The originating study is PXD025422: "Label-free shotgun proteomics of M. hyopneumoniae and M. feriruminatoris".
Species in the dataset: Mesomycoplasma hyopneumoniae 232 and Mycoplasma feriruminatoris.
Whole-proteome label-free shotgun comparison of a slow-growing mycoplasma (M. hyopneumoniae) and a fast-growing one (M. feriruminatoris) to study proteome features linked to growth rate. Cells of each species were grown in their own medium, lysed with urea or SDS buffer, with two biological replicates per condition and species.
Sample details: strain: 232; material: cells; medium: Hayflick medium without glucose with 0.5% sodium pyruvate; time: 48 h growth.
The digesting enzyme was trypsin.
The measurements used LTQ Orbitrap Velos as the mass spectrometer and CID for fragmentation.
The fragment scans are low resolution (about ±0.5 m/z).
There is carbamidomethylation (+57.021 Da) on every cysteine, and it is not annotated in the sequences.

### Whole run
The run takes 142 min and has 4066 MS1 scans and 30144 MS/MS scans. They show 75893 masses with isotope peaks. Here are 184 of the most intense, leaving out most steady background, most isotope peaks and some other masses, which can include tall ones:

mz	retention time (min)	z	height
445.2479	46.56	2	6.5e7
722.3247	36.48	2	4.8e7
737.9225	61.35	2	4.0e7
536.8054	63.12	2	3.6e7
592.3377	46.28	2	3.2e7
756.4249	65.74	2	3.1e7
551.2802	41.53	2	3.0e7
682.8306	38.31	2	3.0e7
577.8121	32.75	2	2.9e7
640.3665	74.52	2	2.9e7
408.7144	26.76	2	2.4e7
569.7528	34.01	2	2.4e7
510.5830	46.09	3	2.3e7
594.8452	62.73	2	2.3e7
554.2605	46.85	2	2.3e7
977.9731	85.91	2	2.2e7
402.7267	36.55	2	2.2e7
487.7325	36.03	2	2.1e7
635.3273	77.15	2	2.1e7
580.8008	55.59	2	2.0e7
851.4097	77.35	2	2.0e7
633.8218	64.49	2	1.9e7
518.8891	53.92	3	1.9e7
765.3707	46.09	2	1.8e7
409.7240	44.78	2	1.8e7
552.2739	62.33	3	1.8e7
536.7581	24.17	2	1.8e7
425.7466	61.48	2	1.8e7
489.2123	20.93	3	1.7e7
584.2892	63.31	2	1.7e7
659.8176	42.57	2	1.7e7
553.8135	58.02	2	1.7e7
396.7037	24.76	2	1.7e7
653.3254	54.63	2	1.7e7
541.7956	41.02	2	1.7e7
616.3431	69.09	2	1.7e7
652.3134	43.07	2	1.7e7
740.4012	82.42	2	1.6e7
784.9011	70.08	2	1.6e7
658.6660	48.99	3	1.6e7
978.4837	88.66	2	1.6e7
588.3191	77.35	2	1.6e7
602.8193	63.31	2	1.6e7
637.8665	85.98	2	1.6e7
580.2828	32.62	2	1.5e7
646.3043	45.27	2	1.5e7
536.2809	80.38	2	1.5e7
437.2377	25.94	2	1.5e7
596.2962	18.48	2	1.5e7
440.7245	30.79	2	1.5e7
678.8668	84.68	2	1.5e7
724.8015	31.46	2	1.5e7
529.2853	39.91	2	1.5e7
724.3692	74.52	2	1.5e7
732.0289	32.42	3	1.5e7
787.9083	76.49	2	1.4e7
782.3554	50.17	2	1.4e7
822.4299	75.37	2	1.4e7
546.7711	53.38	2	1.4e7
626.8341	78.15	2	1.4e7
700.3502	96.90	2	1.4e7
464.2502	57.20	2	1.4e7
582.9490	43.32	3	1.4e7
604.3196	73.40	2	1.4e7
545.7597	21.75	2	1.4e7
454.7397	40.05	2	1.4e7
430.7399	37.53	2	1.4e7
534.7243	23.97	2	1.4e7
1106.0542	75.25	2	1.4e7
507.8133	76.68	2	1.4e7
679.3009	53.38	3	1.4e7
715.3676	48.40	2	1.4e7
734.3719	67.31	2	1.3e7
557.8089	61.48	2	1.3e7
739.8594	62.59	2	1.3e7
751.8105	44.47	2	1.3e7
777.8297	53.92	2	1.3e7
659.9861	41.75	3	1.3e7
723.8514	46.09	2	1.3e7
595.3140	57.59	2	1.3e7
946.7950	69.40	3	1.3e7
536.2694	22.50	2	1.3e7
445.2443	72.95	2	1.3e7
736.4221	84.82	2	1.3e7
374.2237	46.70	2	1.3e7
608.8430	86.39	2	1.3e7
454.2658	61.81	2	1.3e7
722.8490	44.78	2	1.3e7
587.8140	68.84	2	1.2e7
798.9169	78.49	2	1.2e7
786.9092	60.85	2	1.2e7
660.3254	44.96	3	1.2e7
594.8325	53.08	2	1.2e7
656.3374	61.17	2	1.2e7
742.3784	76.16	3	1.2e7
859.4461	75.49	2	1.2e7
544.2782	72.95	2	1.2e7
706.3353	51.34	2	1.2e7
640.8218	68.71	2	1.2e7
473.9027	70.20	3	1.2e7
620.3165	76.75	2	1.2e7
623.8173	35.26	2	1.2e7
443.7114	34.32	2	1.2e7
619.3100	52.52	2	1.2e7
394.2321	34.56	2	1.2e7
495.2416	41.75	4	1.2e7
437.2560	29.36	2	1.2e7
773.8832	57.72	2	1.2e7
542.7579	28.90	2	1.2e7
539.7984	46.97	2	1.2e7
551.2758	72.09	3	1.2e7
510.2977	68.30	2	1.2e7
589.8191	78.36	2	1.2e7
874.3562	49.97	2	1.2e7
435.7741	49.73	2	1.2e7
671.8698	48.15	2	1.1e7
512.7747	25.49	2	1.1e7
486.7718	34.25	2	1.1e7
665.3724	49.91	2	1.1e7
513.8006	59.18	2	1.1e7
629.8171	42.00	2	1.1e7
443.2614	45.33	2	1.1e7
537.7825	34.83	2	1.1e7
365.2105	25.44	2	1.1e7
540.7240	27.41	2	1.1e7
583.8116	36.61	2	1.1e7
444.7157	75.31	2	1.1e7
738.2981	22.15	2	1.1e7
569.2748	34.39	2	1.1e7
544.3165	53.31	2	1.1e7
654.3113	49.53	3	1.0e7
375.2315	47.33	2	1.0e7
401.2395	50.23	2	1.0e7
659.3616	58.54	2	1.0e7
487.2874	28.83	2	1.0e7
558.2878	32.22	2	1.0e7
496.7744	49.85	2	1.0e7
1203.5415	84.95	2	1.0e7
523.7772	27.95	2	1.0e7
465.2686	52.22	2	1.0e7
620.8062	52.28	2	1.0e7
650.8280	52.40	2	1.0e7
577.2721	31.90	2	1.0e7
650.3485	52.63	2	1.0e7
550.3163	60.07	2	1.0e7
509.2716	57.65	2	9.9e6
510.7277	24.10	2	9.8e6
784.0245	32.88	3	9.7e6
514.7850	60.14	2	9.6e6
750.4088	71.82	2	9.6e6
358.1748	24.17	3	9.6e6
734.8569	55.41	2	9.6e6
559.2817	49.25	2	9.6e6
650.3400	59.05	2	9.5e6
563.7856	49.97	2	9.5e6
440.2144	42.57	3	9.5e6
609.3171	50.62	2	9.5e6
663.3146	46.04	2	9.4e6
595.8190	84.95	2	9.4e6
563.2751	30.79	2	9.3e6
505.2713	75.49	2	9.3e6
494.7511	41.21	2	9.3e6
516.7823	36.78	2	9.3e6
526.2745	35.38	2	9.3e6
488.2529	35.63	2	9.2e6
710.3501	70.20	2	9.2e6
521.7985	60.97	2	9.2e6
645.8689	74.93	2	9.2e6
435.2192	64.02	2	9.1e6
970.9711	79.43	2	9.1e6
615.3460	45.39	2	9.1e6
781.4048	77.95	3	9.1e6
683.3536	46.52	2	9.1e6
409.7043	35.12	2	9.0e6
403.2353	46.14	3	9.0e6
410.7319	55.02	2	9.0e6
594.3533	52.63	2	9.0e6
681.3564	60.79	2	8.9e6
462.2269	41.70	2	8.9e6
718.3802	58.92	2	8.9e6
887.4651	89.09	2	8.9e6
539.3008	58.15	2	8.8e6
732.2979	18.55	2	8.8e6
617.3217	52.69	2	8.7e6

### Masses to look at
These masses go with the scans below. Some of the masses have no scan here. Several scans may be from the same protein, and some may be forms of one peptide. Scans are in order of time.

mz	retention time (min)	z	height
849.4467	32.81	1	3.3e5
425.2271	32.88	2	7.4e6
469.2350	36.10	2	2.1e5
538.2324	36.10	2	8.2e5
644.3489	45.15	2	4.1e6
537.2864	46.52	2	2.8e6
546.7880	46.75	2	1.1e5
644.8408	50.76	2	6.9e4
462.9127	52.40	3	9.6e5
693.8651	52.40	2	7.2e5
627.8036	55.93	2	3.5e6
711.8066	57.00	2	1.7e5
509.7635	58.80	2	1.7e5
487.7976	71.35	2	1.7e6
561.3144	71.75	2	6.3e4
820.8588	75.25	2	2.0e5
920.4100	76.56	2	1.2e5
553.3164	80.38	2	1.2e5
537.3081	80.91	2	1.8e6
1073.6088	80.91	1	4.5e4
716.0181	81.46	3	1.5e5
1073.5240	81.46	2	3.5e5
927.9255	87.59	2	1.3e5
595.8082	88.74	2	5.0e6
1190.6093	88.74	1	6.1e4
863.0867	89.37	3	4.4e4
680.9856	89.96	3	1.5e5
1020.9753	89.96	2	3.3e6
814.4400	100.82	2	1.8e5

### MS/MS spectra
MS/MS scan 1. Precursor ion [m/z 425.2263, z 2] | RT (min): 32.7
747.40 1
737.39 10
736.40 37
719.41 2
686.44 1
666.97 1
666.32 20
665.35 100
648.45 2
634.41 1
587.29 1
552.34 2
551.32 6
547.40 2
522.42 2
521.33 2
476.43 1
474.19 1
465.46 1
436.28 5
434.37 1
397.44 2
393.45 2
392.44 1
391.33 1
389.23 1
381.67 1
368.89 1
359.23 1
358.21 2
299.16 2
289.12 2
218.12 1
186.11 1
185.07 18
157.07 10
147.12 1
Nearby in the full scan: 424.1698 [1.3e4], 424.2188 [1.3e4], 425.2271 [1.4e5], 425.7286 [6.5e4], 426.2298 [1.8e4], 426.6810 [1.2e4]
Top candidate: IANDFAAK
Probability correct: 99%
Annotated peaks: 665.35 = y6+, 736.40 = y7+, 666.32 = y6+ isotope, 185.07 = b2+, 157.07 = a2+, 737.39 = y7+ isotope, 551.32 = y5+, 436.28 = y4+, 289.12 = y3+, 552.34 = y5+ isotope, 719.41 = y7-NH3+, 299.16 = b3+

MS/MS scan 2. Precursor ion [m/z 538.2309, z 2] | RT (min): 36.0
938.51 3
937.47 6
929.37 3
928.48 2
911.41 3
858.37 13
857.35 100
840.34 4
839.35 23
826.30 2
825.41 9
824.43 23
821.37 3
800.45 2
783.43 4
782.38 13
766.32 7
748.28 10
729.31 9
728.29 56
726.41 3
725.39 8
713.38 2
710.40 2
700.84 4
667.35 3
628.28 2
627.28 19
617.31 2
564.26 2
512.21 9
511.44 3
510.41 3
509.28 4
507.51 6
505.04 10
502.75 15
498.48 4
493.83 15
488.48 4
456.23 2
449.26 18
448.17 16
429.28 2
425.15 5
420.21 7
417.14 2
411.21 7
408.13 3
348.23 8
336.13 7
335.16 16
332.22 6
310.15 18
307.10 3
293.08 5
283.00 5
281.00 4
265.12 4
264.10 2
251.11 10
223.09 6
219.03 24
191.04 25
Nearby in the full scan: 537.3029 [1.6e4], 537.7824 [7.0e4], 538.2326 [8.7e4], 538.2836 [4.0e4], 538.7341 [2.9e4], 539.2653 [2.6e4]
Top candidate: AFETDSDYK
Probability correct: 99%
Annotated peaks: 857.35 = y7+, 728.29 = y6+, 191.04 = a2+, 219.03 = b2+, 839.35 = y7-H2O+, 627.28 = y5+, 449.26 = b4+, 310.15 = y2+, 493.83 = y8-H2O++, 502.75 = y8++, 858.37 = y7+ isotope, 748.28 = b7-H2O+, 512.21 = y4+, 729.31 = y6+ isotope, 348.23 = b3+, 766.32 = b7+, 425.15 = y3+, 293.08 = y2-NH3+, 929.37 = b8+, 408.13 = y3-NH3+, 911.41 = b8-H2O+, 564.26 = b5+, 628.28 = y5+ isotope, 429.28 = y7++, 710.40 = y6-H2O+

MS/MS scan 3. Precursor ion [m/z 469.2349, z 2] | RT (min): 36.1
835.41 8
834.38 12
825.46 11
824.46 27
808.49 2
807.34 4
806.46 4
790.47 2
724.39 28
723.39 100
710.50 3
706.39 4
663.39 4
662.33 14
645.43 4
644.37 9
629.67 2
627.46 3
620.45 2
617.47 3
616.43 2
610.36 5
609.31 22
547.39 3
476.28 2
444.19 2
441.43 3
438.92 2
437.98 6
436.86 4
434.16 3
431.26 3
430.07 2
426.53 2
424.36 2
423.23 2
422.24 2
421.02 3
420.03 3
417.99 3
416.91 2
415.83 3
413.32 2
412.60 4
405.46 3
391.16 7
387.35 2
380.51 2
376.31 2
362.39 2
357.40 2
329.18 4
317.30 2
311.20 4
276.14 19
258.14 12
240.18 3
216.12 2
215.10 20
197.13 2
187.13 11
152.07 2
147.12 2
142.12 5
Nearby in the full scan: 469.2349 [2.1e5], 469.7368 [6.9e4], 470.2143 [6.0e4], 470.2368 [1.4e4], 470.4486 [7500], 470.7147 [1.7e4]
Top candidate: ITNFADEK
Probability correct: 99%
Annotated peaks: 723.39 = y6+, 724.39 = y6+ isotope, 824.46 = y7+, 609.31 = y5+, 215.10 = b2+, 276.14 = y2+, 662.33 = b6+, 258.14 = y2-H2O+, 825.46 = y7+ isotope, 187.13 = a2+, 644.37 = b6-H2O+, 391.16 = y3+, 610.36 = y5+ isotope, 706.39 = y6-NH3+, 311.20 = b3-H2O+, 663.39 = b6+ isotope, 329.18 = b3+, 807.34 = y7-NH3+, 806.46 = y7-H2O+, 547.39 = b5+, 476.28 = b4+, 147.12 = y1+, 808.49 = y7-NH3+ isotope

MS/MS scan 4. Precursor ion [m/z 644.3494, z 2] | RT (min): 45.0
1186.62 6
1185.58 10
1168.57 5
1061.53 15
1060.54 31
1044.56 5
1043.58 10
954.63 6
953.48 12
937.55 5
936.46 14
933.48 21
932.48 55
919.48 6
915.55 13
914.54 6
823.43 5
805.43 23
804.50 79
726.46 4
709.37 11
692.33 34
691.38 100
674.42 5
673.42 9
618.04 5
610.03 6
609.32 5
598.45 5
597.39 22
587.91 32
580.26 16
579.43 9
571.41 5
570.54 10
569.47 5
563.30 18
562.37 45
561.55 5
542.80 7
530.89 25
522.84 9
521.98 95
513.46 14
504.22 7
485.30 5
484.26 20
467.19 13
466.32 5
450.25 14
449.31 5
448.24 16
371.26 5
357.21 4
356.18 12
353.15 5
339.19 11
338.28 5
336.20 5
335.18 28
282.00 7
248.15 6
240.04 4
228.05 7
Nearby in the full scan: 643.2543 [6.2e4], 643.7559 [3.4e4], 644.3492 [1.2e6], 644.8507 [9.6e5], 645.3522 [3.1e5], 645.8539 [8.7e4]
Top candidate: LNQQIENLSTK
Probability correct: 99%
Annotated peaks: 691.38 = y6+, 521.98 = y9-H2O++, 804.50 = y7+, 932.48 = y8+, 562.37 = y5+, 692.33 = y6+ isotope, 587.91 = y10++, 1060.54 = y9+, 335.18 = y3+, 530.89 = y9++, 805.43 = y7+ isotope, 597.39 = b5+, 933.48 = y8+ isotope, 484.26 = b4+, 563.30 = y5+ isotope, 580.26 = b5-NH3+, 448.24 = y4+, 1061.53 = y9+ isotope, 936.46 = b8-NH3+, 915.55 = y8-NH3+, 467.19 = b4-NH3+, 953.48 = b8+, 356.18 = b3+, 709.37 = b6-NH3+, 339.19 = b3-NH3+, 1043.58 = y9-NH3+, 673.42 = y6-H2O+, 228.05 = b2+, 248.15 = y2+, 914.54 = y8-H2O+, 954.63 = b8+ isotope, 823.43 = b7-NH3+, 1044.56 = y9-NH3+ isotope, 338.28 = b3-H2O+, 449.31 = y4+ isotope, 598.45 = b5+ isotope, 466.32 = b4-H2O+, 485.30 = b4+ isotope, 937.55 = b8-NH3+ isotope, 726.46 = b6+, 357.21 = b3+ isotope

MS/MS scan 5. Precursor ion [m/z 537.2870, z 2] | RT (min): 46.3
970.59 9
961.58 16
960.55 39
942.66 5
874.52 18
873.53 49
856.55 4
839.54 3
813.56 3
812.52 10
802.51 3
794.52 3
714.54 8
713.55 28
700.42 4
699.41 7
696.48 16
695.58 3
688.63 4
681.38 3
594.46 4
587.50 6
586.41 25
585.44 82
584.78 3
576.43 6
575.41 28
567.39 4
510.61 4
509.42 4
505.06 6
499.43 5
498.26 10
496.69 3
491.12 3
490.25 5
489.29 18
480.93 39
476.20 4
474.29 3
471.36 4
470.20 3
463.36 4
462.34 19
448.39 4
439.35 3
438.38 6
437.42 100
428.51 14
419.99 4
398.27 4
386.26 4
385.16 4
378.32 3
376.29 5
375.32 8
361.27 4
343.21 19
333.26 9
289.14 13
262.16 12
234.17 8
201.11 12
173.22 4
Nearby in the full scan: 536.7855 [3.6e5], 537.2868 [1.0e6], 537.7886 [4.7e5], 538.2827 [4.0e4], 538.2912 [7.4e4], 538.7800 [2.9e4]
Top candidate: ISCQPLLDK
Probability correct: 99%
Annotated peaks: 437.42 = y7++, 585.44 = y5+, 873.53 = y7+, 480.93 = y8++, 960.55 = y8+, 713.55 = y6+, 343.21 = b3-H2O+, 489.29 = b4+, 874.52 = y7+ isotope, 961.58 = y8+ isotope, 696.48 = y6-NH3+, 428.51 = y7-H2O++, 262.16 = y2+, 201.11 = b2+, 812.52 = b7+, 333.26 = a3+, 714.54 = y6+ isotope, 375.32 = y3+, 699.41 = b6+, 490.25 = b4+ isotope, 173.22 = a2+, 856.55 = y7-NH3+, 700.42 = b6+ isotope, 567.39 = y5-H2O+, 361.27 = b3+, 681.38 = b6-H2O+, 813.56 = b7+ isotope, 794.52 = b7-H2O+, 695.58 = y6-H2O+

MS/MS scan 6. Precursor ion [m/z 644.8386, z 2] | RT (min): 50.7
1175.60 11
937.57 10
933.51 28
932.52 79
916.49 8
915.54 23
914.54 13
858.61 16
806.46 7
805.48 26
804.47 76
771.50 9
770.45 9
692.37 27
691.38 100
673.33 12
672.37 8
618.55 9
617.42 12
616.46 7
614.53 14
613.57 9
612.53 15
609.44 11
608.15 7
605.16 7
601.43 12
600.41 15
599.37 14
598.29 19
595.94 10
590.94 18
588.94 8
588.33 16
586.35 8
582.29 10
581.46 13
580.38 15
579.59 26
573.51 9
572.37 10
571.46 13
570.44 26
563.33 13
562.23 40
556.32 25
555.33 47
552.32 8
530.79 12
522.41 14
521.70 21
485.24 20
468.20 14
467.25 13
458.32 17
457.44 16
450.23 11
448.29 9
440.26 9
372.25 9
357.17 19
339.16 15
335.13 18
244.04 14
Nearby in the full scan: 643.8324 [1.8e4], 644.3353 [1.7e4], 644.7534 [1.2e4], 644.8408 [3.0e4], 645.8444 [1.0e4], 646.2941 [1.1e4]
Compared with scan 4, the neutral mass is about 0.98 Da heavier. Recurring here: scan 4's y3+, y4+, y5+, y6+, y7+, y8+, y9++ and y10++.
Top candidate: LN(+0.98)QQIENLSTK
Probability correct: 98%
Annotated peaks: 691.38 = y6+, 932.52 = y8+, 804.47 = y7+, 562.23 = y5+, 933.51 = y8+ isotope, 692.37 = y6+ isotope, 805.48 = y7+ isotope, 485.24 = b4+, 357.17 = b3+, 598.29 = b5+, 335.13 = y3+, 588.33 = y10++, 339.16 = b3-H2O+, 468.20 = b4-NH3+, 563.33 = y5+ isotope, 467.25 = b4-H2O+, 914.54 = y8-H2O+, 530.79 = y9++, 673.33 = y6-H2O+, 1175.60 = y10+, 448.29 = y4+

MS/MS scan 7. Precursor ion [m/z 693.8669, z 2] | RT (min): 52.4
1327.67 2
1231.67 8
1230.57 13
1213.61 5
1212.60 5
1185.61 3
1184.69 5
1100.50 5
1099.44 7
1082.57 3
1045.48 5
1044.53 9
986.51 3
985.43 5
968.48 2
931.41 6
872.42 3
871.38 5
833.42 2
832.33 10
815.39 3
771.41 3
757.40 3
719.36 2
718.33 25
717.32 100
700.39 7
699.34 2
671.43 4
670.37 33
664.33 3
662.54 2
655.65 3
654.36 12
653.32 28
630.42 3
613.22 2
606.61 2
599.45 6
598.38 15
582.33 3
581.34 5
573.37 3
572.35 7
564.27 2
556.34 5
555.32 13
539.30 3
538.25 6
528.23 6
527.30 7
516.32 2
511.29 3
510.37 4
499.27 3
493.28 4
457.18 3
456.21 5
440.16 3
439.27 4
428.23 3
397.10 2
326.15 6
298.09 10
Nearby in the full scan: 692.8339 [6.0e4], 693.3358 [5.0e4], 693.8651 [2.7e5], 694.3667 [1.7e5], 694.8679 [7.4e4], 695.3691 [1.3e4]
Top candidate: RWLVDSNNNIR
Probability correct: 99%
Annotated peaks: 717.32 = y6+, 670.37 = b5+, 653.32 = b5-NH3+, 718.33 = y6+ isotope, 555.32 = b4+, 1230.57 = y10+, 654.36 = b5-NH3+ isotope, 832.33 = y7+, 1044.53 = y9+, 1231.67 = y10+ isotope, 1099.44 = b9+, 700.39 = y6-NH3+, 527.30 = a4+, 538.25 = b4-NH3+, 931.41 = y8+, 326.15 = b2-NH3+, 985.43 = b8+, 1045.48 = y9+ isotope, 556.34 = b4+ isotope, 1100.50 = b9+ isotope, 871.38 = b7+, 456.21 = b3+, 439.27 = b3-NH3+, 671.43 = b5+ isotope, 815.39 = y7-NH3+, 428.23 = a3+, 539.30 = b4-NH3+ isotope, 872.42 = b7+ isotope, 630.42 = y5+, 499.27 = y4-NH3+, 986.51 = b8+ isotope, 757.40 = b6+, 699.34 = y6-H2O+, 833.42 = y7+ isotope, 968.48 = b8-NH3+, 516.32 = y4+, 613.22 = y5-NH3+

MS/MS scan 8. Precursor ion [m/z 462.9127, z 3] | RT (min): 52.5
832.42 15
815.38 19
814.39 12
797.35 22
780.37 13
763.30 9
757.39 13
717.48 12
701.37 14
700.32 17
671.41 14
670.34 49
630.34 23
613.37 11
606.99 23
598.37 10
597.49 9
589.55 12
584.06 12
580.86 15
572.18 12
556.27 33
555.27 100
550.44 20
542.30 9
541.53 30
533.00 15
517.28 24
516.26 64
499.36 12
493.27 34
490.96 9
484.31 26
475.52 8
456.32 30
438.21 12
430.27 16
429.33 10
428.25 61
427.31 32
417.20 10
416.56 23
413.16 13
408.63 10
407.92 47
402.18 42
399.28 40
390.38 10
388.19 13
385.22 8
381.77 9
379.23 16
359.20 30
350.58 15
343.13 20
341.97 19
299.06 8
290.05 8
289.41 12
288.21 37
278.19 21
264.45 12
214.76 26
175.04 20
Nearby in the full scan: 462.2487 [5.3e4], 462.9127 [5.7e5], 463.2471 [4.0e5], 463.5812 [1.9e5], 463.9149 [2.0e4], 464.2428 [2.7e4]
The same neutral mass as scan 7, in a different charge state and at about the same time. The peaks in common include that scan's b3+, b4+, b5+, b6+, y4+, y5+ and y7+.
Top candidate: RWLVDSNNNIR
Probability correct: 99%
Annotated peaks: 555.27 = b4+, 516.26 = y4+, 428.25 = a3+, 670.34 = b5+, 402.18 = y3+, 288.21 = y2+, 493.27 = b8++, 556.27 = b4+ isotope, 427.31 = b7-H2O++, 359.20 = y6++, 456.32 = b3+, 517.28 = y4+ isotope, 630.34 = y5+, 606.99 = b10++ or y10-H2O++, 278.19 = b4++, 550.44 = b9++, 175.04 = y1+, 343.13 = b2+, 379.23 = b6++, 832.42 = y7+, 671.41 = b5+ isotope, 757.39 = b6+, 438.21 = b3-H2O+, 385.22 = y3-NH3+

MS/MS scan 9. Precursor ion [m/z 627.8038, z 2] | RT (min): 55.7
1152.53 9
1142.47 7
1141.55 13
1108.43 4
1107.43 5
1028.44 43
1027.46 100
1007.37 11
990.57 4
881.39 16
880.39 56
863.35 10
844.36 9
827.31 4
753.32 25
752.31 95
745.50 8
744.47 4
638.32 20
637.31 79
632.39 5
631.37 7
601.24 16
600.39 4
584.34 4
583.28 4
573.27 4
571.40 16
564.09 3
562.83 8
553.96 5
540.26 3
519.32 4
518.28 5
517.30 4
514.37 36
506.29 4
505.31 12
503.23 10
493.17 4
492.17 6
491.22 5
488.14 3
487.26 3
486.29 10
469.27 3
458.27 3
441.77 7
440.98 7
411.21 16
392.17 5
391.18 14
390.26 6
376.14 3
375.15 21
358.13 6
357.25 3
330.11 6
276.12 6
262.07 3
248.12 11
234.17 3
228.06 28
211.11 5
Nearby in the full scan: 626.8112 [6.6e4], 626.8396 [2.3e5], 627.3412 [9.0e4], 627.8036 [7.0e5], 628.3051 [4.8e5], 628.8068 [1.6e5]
Top candidate: INFQDPEYTK
Probability correct: 99%
Annotated peaks: 1027.46 = y8+, 752.31 = y6+, 637.31 = y5+, 880.39 = y7+, 1028.44 = y8+ isotope, 514.37 = y8++, 228.06 = b2+, 753.32 = y6+ isotope, 375.15 = b3+, 638.32 = y5+ isotope, 411.21 = y3+, 881.39 = y7+ isotope, 571.40 = y9++, 601.24 = b5-NH3+, 1141.55 = y9+, 505.31 = y8-H2O++, 248.12 = y2+, 1007.37 = b8+, 486.29 = b4-NH3+, 863.35 = y7-NH3+, 503.23 = b4+, 844.36 = b7+, 1142.47 = y9+ isotope, 358.13 = b3-NH3+, 211.11 = b2-NH3+, 600.39 = b5-H2O+, 1108.43 = b9+, 827.31 = b7-NH3+, 376.14 = b3+ isotope, 487.26 = b4-NH3+ isotope, 357.25 = b3-H2O+, 540.26 = y4+

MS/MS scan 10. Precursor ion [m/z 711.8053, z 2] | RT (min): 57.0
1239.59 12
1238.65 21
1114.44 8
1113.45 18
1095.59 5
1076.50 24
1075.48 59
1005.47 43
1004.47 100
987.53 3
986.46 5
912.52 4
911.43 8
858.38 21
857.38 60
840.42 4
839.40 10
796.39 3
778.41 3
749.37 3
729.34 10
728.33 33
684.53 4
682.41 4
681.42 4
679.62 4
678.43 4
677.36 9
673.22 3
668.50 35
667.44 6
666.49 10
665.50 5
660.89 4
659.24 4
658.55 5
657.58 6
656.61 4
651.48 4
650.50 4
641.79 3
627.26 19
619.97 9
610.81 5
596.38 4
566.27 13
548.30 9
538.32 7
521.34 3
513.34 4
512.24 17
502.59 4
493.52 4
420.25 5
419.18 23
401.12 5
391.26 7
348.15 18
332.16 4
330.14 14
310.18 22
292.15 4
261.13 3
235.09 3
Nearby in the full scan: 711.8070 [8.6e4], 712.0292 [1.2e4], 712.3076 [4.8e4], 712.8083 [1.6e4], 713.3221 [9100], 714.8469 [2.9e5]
Relative to scan 2, the neutral mass is about 347.15 Da heavier. The peaks in common include scan 2's y2+, y4+, y5+, y6+ and y7+. Shifted by that mass: scan 2's b2+ to 566.27 (b5+ here), b4+ to 796.39 (b7+ here), b5+ to 911.43 (b8+ here), b7+ to 1113.45 (b10+ here).
Top candidate: SPYAFETDSDYK
Probability correct: 99%
Annotated peaks: 1004.47 = y8+, 857.38 = y7+, 1075.48 = y9+, 1005.47 = y8+ isotope, 668.50 = y11++, 728.33 = y6+, 1076.50 = y9+ isotope, 419.18 = b4+, 310.18 = y2+, 1238.65 = y10+, 858.38 = y7+ isotope, 627.26 = y5+, 348.15 = b3+, 1113.45 = b10+, 512.24 = y4+, 330.14 = b3-H2O+, 566.27 = b5+, 1239.59 = y10+ isotope, 729.34 = y6+ isotope, 839.40 = y7-H2O+, 677.36 = b6-H2O+, 619.97 = y10++, 548.30 = b5-H2O+, 911.43 = b8+, 1114.44 = b10+ isotope, 391.26 = a4+, 401.12 = b4-H2O+, 420.25 = b4+ isotope, 986.46 = y8-H2O+, 1095.59 = b10-H2O+, 678.43 = b6-H2O+ isotope, 513.34 = y4+ isotope, 912.52 = b8+ isotope, 292.15 = y2-H2O+, 778.41 = b7-H2O+, 987.53 = y8-H2O+ isotope, 796.39 = b7+

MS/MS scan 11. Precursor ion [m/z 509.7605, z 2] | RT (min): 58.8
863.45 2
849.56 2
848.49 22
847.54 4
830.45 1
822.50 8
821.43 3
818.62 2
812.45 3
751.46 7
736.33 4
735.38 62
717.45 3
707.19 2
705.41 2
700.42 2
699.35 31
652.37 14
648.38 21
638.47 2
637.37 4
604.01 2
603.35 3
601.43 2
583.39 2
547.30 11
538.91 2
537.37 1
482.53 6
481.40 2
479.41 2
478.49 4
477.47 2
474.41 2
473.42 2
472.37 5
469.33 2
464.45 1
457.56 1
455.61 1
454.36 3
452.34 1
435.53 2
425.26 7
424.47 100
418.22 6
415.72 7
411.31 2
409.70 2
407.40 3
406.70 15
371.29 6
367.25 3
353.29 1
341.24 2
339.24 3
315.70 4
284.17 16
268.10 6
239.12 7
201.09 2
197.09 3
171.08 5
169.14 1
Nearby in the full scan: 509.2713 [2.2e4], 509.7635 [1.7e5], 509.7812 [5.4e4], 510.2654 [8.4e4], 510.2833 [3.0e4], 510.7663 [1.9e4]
Top candidate: GLISTEYVH
Probability correct: 90%
Annotated peaks: 424.47 = y7++, 735.38 = y6+, 848.49 = y7+, 648.38 = y5+, 284.17 = b3+, 547.30 = y4+, 418.22 = y3+, 371.29 = b4+, 472.37 = b5+, 171.08 = b2+, 736.33 = y6+ isotope, 454.36 = b5-H2O+, 717.45 = y6-H2O+, 601.43 = b6+, 481.40 = y8++, 849.56 = y7+ isotope, 473.42 = b5+ isotope

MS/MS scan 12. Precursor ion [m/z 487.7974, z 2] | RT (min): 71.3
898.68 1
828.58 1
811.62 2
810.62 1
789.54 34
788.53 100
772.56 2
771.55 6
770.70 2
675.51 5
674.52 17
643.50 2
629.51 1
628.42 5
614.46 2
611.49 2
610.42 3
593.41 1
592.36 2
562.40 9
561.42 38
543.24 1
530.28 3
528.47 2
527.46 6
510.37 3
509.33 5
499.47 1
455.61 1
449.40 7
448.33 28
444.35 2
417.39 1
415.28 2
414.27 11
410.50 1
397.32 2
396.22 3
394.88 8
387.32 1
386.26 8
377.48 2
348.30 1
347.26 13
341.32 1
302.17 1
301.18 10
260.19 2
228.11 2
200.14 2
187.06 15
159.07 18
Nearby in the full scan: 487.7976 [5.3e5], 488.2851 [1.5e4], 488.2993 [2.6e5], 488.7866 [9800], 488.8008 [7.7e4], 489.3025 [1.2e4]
Top candidate: SVNLLTSLK
Probability correct: 99%
Annotated peaks: 788.53 = y7+, 561.42 = y5+, 789.54 = y7+ isotope, 448.33 = y4+, 159.07 = a2+, 674.52 = y6+, 187.06 = b2+, 347.26 = y3+, 414.27 = b4+, 301.18 = b3+, 562.40 = y5+ isotope, 394.88 = y7++, 449.40 = y4+ isotope, 527.46 = b5+, 771.55 = y7-NH3+, 675.51 = y6+ isotope, 628.42 = b6+, 509.33 = b5-H2O+, 610.42 = b6-H2O+, 396.22 = b4-H2O+, 772.56 = y7-NH3+ isotope, 415.28 = b4+ isotope, 528.47 = b5+ isotope, 629.51 = b6+ isotope

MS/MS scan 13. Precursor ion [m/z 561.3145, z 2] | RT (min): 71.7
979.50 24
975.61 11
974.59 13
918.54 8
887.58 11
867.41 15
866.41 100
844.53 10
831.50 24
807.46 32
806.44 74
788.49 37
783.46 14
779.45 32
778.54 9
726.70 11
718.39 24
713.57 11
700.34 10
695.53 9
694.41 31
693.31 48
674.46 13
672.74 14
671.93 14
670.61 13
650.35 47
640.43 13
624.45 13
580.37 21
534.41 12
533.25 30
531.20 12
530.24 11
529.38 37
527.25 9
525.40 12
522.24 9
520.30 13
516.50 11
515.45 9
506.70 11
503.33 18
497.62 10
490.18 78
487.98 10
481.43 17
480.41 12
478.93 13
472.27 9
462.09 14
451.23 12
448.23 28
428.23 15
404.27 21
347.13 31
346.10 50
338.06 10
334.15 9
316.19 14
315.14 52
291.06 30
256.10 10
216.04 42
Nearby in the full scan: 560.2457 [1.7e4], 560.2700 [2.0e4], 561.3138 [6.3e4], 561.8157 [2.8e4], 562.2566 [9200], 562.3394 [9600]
Top candidate: M(+15.99)SVNLLTSLK
Probability correct: 80%
Annotated peaks: 788.49 = y7+, 448.23 = y4+ or b4+, 974.59 = y9+, 674.46 = y6+ or b6+, 887.58 = y8+, 487.98 = y9++, 334.15 = b3+

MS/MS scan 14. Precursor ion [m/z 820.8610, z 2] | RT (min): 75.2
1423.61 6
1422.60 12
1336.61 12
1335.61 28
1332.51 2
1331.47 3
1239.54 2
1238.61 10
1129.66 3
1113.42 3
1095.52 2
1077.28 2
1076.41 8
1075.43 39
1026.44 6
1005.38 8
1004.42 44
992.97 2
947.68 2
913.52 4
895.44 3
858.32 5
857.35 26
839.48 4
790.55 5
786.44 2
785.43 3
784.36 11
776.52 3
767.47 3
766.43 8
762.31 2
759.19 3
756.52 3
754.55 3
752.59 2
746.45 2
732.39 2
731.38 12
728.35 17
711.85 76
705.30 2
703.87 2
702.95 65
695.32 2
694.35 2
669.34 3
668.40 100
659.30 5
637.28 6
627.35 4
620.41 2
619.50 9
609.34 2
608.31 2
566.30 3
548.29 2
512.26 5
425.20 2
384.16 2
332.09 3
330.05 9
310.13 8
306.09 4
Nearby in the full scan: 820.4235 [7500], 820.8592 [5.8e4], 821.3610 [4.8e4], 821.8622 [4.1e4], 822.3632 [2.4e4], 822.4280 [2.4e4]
Compared with scan 10, this peptide measures about 218.11 Da heavier. Recurring here: that scan's y4+, y5+, y6+, y7+, y8+, y9+, y10+ and y11++. Shifted by that mass: that scan's b3+ to 566.30 (b5+ here), b4+ to 637.28 (b6+ here), b5+ to 784.36 (b7+ here), b10+ to 1331.47 (b12+ here).
Top candidate: AFSPYAFETDSDYK
Probability correct: 99%
Annotated peaks: 668.40 = y11++, 711.85 = y12++, 702.95 = y12-H2O++, 1004.42 = y8+, 1075.43 = y9+, 1335.61 = y11+, 857.35 = y7+, 728.35 = y6+, 1422.60 = y12+, 1336.61 = y11+ isotope, 784.36 = b7+, 1238.61 = y10+, 1005.38 = y8+ isotope, 1076.41 = y9+ isotope, 310.13 = y2+, 766.43 = b7-H2O+, 637.28 = b6+, 1423.61 = y12+ isotope, 659.30 = y11-H2O++, 858.32 = y7+ isotope, 512.26 = y4+, 627.35 = y5+, 839.48 = y7-H2O+, 306.09 = b3+, 913.52 = b8+, 1331.47 = b12+, 566.30 = b5+, 767.47 = b7-H2O+ isotope, 895.44 = b8-H2O+, 548.29 = b5-H2O+, 1332.51 = b12+ isotope, 1239.54 = y10+ isotope, 425.20 = y3+

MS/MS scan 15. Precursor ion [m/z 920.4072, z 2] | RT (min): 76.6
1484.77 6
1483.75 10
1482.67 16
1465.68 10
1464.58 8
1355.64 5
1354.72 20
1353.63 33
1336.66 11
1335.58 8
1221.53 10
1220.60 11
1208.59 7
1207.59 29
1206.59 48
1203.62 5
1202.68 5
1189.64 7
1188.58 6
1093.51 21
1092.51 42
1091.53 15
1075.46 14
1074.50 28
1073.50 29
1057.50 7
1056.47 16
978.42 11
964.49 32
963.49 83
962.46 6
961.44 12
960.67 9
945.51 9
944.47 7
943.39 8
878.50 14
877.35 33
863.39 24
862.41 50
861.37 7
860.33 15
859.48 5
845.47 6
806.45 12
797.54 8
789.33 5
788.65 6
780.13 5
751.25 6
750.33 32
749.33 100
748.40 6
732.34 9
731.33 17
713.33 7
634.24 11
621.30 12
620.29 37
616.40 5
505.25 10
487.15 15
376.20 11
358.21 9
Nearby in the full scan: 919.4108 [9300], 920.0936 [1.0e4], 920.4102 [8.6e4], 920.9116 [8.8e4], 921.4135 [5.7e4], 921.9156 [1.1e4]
Top candidate: DLEEFNETIEDETQK
Probability correct: 99%
Annotated peaks: 749.33 = y6+, 963.49 = y8+, 862.41 = y7+, 1206.59 = y10+, 1092.51 = y9+, 620.29 = y5+, 1353.63 = y11+, 877.35 = b7+, 750.33 = y6+ isotope, 964.49 = y8+ isotope, 1207.59 = y10+ isotope, 1073.50 = b9-H2O+, 863.39 = y7+ isotope, 1093.51 = y9+ isotope, 1354.72 = y11+ isotope, 731.33 = b6-NH3+ or y6-H2O+, 1482.67 = y12+, 860.33 = b7-NH3+, 487.15 = b4+, 1091.53 = b9+, 878.50 = b7+ isotope, 621.30 = y5+ isotope, 961.44 = b8-NH3+, 806.45 = y13++, 634.24 = b5+, 376.20 = y3+, 978.42 = b8+, 1336.66 = y11-NH3+, 1220.60 = b10+, 1483.75 = y12+ isotope, 505.25 = y4+, 1221.53 = b10+ isotope, 1465.68 = y12-NH3+, 945.51 = y8-H2O+, 358.21 = b3+ or y3-H2O+, 1464.58 = b12+, 797.54 = y13-H2O++, 861.37 = b7-NH3+ isotope, 1189.64 = y10-NH3+, 845.47 = y7-NH3+, 1188.58 = y10-H2O+, 962.46 = b8-NH3+ isotope, 748.40 = b6+, 859.48 = b7-H2O+, 616.40 = b5-H2O+

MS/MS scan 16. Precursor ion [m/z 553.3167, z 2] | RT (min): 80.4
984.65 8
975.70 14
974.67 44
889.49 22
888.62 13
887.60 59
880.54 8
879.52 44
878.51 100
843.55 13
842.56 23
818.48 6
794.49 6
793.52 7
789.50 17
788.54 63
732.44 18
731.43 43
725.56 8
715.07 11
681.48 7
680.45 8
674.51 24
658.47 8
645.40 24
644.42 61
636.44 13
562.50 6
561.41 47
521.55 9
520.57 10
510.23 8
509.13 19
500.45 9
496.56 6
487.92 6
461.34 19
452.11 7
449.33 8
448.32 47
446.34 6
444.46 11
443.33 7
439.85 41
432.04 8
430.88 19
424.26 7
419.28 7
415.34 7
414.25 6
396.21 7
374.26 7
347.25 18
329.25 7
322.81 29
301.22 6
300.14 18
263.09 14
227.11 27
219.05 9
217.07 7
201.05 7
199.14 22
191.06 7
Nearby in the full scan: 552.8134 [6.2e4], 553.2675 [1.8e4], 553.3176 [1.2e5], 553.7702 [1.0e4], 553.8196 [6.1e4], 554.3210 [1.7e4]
Relative to scan 12, this peptide measures about 131.04 Da heavier. Recurring here: that scan's y3+, y4+, y5+, y6+ and y7+. Moved by the same mass: scan 12's b5+ to 658.47 (b6+ here).
Top candidate: MSVNLLTSLK
Probability correct: 95%
Annotated peaks: 788.54 = y7+, 887.60 = y8+, 448.32 = y4+, 561.41 = y5+, 974.67 = y9+, 674.51 = y6+, 300.14 = b3-H2O+, 347.25 = y3+, 789.50 = y7+ isotope, 975.70 = y9+ isotope, 888.62 = y8+ isotope, 444.46 = y8++, 219.05 = b2+, 658.47 = b6+, 449.33 = y4+ isotope, 415.34 = b4-NH3+, 329.25 = y3-H2O+, 201.05 = b2-H2O+, 191.06 = a2+, 562.50 = y5+ isotope, 414.25 = b4-H2O+, 487.92 = y9++, 818.48 = a8+

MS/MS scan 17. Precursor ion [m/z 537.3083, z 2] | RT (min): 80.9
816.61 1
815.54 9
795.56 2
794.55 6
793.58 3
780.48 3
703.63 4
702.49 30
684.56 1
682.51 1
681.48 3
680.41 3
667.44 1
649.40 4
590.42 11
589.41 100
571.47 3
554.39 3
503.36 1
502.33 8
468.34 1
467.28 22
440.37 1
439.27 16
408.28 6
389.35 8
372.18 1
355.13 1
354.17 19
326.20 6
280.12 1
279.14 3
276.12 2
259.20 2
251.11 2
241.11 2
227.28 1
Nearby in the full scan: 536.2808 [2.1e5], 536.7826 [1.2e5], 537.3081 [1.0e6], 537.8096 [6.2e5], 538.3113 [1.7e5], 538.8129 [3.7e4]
Top candidate: EEIISLLEK
Probability correct: 99%
Annotated peaks: 589.41 = y5+, 702.49 = y6+, 467.28 = b4-H2O+, 354.17 = b3-H2O+, 590.42 = y5+ isotope, 815.54 = y7+, 389.35 = y3+, 502.33 = y4+, 408.28 = y7++, 703.63 = y6+ isotope, 780.48 = b7-H2O+, 554.39 = b5-H2O+, 571.47 = y5-H2O+, 241.11 = b2-H2O+, 816.61 = y7+ isotope, 468.34 = b4-H2O+ isotope, 667.44 = b6-H2O+, 503.36 = y4+ isotope, 355.13 = b3-H2O+ isotope

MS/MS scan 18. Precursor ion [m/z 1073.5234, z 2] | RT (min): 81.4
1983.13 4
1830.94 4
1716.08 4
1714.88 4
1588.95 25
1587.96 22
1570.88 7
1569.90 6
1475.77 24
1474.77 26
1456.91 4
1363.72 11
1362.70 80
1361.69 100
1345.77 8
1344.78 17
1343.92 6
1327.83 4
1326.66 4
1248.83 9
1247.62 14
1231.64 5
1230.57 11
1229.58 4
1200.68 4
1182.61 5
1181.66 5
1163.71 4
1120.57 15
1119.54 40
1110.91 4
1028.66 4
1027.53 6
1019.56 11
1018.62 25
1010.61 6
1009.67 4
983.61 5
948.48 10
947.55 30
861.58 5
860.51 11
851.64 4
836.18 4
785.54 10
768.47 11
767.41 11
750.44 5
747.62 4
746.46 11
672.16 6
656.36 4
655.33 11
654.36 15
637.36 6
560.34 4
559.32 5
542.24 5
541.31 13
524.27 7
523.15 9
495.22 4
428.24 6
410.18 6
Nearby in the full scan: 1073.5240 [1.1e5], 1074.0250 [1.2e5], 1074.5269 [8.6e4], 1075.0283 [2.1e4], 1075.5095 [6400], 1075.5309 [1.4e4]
Top candidate: ENDSILINQTASNWQDAVK
Probability correct: 99%
Annotated peaks: 1361.69 = y12+, 1362.70 = y12+ isotope, 1119.54 = y10+, 947.55 = y8+, 1474.77 = y13+, 1588.95 = y14+ isotope, 1018.62 = y9+, 1475.77 = y13+ isotope, 1587.96 = y14+, 1344.78 = y12-NH3+, 1120.57 = y10+ isotope, 654.36 = b6-H2O+, 1247.62 = y11+, 541.31 = b5-H2O+, 746.46 = y6+, 767.41 = b7-H2O+, 860.51 = y7+, 1230.57 = y11-NH3+, 1019.56 = y9+ isotope, 948.48 = y8+ isotope, 785.54 = b7+, 1345.77 = y12-NH3+ isotope, 1570.88 = y14-NH3+, 1027.53 = b9+, 1010.61 = b9-NH3+, 428.24 = b4-H2O+, 861.58 = y7+ isotope, 1231.64 = y11-NH3+ isotope, 559.32 = b5+, 1181.66 = b11-H2O+, 1716.08 = b15+ isotope, 1714.88 = b15+, 747.62 = y6+ isotope, 1983.13 = b18-NH3+, 1229.58 = y11-H2O+, 1028.66 = b9+ isotope, 1456.91 = y13-H2O+

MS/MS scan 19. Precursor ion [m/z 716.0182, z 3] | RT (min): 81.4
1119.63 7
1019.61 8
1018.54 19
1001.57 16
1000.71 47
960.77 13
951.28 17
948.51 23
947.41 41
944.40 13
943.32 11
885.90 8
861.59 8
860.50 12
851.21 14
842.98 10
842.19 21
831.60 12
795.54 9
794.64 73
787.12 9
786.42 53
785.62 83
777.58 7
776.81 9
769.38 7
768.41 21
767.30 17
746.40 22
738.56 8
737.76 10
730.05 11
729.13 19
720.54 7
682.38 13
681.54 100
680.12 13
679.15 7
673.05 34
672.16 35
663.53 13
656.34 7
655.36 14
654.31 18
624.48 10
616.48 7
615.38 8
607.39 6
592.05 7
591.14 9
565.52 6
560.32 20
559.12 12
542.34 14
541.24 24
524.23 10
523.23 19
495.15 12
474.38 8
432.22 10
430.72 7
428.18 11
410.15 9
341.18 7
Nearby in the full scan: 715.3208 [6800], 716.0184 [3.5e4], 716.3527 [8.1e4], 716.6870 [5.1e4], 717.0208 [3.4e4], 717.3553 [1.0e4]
Same neutral mass as scan 18, at another charge and at about the same time. Shared peaks include that scan's y6+, y7+, y8+, y9+ and y10+.
Top candidate: ENDSILINQTASNWQDAVK
Probability correct: 99%
Annotated peaks: 681.54 = y12++, 794.64 = y14++, 1000.71 = b18++, 947.41 = y8+, 541.24 = b5-H2O+, 948.51 = y8+ isotope, 746.40 = y6+, 768.41 = b7-NH3+, 560.32 = y5+, 1018.54 = y9+, 654.31 = b6-H2O+, 851.21 = y15++, 860.50 = y7+, 428.18 = b4-H2O+, 737.76 = y13++, 624.48 = y11++, 432.22 = y4+, 1019.61 = y9+ isotope, 474.38 = y8++, 861.59 = y7+ isotope, 615.38 = y11-H2O++, 769.38 = b7-NH3+ isotope, 430.72 = y7++, 341.18 = b3-H2O+, 1119.63 = y10+

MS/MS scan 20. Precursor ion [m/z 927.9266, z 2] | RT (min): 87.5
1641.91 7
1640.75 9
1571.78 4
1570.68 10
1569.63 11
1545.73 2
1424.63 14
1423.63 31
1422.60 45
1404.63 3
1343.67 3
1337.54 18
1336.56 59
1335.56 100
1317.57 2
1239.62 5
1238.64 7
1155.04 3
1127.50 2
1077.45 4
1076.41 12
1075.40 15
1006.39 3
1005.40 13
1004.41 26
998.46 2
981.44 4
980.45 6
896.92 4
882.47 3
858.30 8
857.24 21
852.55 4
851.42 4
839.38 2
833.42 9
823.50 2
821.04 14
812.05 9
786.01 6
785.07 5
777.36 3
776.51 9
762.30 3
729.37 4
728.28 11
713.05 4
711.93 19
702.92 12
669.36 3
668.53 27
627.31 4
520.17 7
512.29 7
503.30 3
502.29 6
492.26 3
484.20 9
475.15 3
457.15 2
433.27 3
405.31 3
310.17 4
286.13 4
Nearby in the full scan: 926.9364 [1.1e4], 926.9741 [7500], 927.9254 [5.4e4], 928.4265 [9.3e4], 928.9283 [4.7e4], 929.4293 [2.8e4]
Compared with scan 14, the neutral mass is about 214.13 Da heavier. Recurring here: that scan's y7+, y8+, y9+, y10+, y11+, y11++, y12+ and y12++. Moved by the same mass: scan 14's b3+ to 520.17 (b5+ here), b6+ to 851.42 (b8+ here), b7+ to 998.46 (b9+ here), b8+ to 1127.50 (b10+ here), b12+ to 1545.73 (b14+ here).
Top candidate: TLAFSPYAFETDSDYK
Probability correct: 99%
Annotated peaks: 1335.56 = y11+, 1336.56 = y11+ isotope, 1422.60 = y12+, 1423.63 = y12+ isotope, 668.53 = y11++, 1004.41 = y8+, 857.24 = y7+, 711.93 = y12++, 1075.40 = y9+, 821.04 = y14++, 1005.40 = y8+ isotope, 1076.41 = y9+ isotope, 702.92 = y12-H2O++, 1569.63 = y13+, 728.28 = y6+, 1570.68 = y13+ isotope, 1640.75 = y14+, 812.05 = y14-H2O++, 833.42 = b8-H2O+, 776.51 = y13-H2O++, 858.30 = y7+ isotope, 520.17 = b5+, 1641.91 = y14+ isotope, 1238.64 = y10+, 512.29 = y4+, 980.45 = b9-H2O+, 502.29 = b5-H2O+, 1239.62 = y10+ isotope, 729.37 = y6+ isotope, 310.17 = y2+, 981.44 = b9-H2O+ isotope, 627.31 = y5+, 851.42 = b8+, 286.13 = b3+, 492.26 = a5+, 762.30 = b7-H2O+, 433.27 = b4+, 405.31 = a4+, 503.30 = b5-H2O+ isotope, 1343.67 = b12+, 1404.63 = y12-H2O+, 823.50 = a8+, 1317.57 = y11-H2O+, 1545.73 = b14+, 839.38 = y7-H2O+, 1127.50 = b10+, 998.46 = b9+

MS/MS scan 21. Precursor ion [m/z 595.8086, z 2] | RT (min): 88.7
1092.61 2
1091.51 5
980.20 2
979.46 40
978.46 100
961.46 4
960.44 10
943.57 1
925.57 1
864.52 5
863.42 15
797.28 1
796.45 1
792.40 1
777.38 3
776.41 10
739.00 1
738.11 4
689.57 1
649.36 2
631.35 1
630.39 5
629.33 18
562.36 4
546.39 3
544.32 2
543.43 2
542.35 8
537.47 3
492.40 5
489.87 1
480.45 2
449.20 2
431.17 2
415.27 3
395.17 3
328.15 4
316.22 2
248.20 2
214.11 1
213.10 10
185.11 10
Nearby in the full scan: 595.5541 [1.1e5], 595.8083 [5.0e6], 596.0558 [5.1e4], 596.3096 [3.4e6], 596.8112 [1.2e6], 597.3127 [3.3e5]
Top candidate: VIDSFSFFTK
Probability correct: 99%
Annotated peaks: 978.46 = y8+, 979.46 = y8+ isotope, 629.33 = y5+, 863.42 = y7+, 960.44 = y8-H2O+, 776.41 = y6+, 213.10 = b2+, 185.11 = a2+, 542.35 = y4+, 630.39 = y5+ isotope, 864.52 = y7+ isotope, 1091.51 = y9+, 328.15 = b3+, 562.36 = b5+, 415.27 = b4+, 537.47 = y9-H2O++, 777.38 = y6+ isotope, 395.17 = y3+, 546.39 = y9++, 544.32 = b5-H2O+, 1092.61 = y9+ isotope, 649.36 = b6+, 248.20 = y2+, 543.43 = y4+ isotope

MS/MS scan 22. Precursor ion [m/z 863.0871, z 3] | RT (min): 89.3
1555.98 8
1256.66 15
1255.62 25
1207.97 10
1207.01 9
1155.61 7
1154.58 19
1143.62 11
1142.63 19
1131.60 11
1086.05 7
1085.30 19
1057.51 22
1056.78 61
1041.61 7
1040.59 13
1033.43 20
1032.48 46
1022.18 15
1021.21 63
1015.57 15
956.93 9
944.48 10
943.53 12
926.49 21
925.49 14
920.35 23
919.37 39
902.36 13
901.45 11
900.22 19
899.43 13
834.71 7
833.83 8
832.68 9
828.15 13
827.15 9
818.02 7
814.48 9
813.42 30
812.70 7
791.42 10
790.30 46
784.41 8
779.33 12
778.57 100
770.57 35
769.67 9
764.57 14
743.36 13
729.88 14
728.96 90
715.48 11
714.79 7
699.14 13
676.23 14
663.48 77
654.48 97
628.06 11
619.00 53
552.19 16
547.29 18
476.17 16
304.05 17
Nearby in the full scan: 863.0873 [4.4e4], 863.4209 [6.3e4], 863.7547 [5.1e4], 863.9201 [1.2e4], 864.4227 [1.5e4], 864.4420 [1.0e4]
Top candidate: no confident match

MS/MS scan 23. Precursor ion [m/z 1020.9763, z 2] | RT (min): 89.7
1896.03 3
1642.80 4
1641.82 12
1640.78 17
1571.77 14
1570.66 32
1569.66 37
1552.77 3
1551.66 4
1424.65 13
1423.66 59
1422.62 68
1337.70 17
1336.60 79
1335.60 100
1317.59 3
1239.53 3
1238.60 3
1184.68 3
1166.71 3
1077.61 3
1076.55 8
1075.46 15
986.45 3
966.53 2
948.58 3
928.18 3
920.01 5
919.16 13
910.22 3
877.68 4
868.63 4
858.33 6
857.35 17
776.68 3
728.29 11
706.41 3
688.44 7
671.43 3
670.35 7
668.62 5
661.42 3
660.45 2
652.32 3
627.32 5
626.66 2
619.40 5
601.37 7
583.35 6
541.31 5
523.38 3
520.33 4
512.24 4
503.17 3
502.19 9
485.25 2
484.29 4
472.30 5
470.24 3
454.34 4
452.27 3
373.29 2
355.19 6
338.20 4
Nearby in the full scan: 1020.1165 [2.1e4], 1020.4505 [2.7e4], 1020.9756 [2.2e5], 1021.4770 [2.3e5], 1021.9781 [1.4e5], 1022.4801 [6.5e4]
Against scan 20, this peptide measures about 186.10 Da heavier. Shared peaks include that scan's y6+, y7+, y9+, y10+, y11+, y12+, y13+ and y14+. Moved by the same mass: that scan's b3+ to 472.30 (b5+ here), b4+ to 619.40 (b6+ here), b5+ to 706.41 (b7+ here), b9+ to 1184.68 (b11+ here).
Top candidate: VSTLAFSPYAFETDSDYK
Probability correct: 99%
Annotated peaks: 1335.60 = y11+, 1336.60 = y11+ isotope, 1422.62 = y12+, 1423.66 = y12+ isotope, 1569.66 = y13+, 1570.66 = y13+ isotope, 857.35 = y7+, 1640.78 = y14+, 1075.46 = y9+, 919.16 = y16-H2O++, 1641.82 = y14+ isotope, 728.29 = y6+, 1076.55 = y9+ isotope, 601.37 = b6-H2O+, 688.44 = b7-H2O+, 858.33 = y7+ isotope, 472.30 = b5+, 619.40 = b6+, 627.32 = y5+, 1551.66 = y13-H2O+, 454.34 = b5-H2O+, 512.24 = y4+, 1238.60 = y10+, 1166.71 = b11-H2O+, 1239.53 = y10+ isotope, 1317.59 = y11-H2O+, 928.18 = y16++, 1184.68 = b11+, 948.58 = b9-H2O+, 706.41 = b7+, 1552.77 = y13-H2O+ isotope, 986.45 = y8-H2O+, 966.53 = b9+, 373.29 = a4+

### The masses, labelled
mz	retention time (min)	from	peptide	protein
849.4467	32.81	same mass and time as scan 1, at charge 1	IANDFAAK	P97
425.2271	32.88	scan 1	IANDFAAK	P97
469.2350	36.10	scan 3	ITNFADEK	P97
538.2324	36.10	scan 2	AFETDSDYK	P97
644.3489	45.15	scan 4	LNQQIENLSTK	P97
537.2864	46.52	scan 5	ISCQPLLDK	sgaA
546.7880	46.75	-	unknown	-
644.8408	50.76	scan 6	LN(+0.98)QQIENLSTK	P97
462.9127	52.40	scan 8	RWLVDSNNNIR	P97
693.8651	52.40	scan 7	RWLVDSNNNIR	P97
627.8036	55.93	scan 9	INFQDPEYTK	P97
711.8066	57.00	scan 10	SPYAFETDSDYK	P97
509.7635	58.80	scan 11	GLISTEYVH	sgaA
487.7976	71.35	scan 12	SVNLLTSLK	sgaA
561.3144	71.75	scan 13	M(+15.99)SVNLLTSLK (uncertain)	sgaA, if the peptide is right
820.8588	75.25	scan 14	AFSPYAFETDSDYK	P97
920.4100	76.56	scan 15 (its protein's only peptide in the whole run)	DLEEFNETIEDETQK	mhp260 (rests on one peptide)
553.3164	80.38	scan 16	MSVNLLTSLK	sgaA
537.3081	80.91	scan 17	EEIISLLEK	sgaA
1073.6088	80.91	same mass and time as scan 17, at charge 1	EEIISLLEK	sgaA
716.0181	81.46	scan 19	ENDSILINQTASNWQDAVK	sgaA
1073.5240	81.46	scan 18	ENDSILINQTASNWQDAVK	sgaA
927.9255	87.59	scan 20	TLAFSPYAFETDSDYK	P97
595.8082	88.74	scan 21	VIDSFSFFTK	P97
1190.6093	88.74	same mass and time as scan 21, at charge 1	VIDSFSFFTK	P97
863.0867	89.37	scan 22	unknown	-
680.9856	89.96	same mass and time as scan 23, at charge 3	VSTLAFSPYAFETDSDYK	P97
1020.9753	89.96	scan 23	VSTLAFSPYAFETDSDYK	P97
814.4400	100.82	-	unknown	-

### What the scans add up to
- Scans 1, 2, 3, 4, 6, 7, 8, 9, 10, 14, 20, 21 and 23: 11 peptides of Protein p97 cilium adhesin (P97, Q601L9, Mesomycoplasma hyopneumoniae). These scans cover residues 42-67, 71-81, 86-95, 103-112 and 180-198 of its 1108 residues.
- Scans 5, 11, 12, 16, 17, 18 and 19: 6 peptides of Ascorbate-specific PTS system EIIA component (sgaA, Q600R8, Mesomycoplasma hyopneumoniae). These scans cover residues 1-47 and 142-150 of its 159 residues. Scan 13 may belong here too.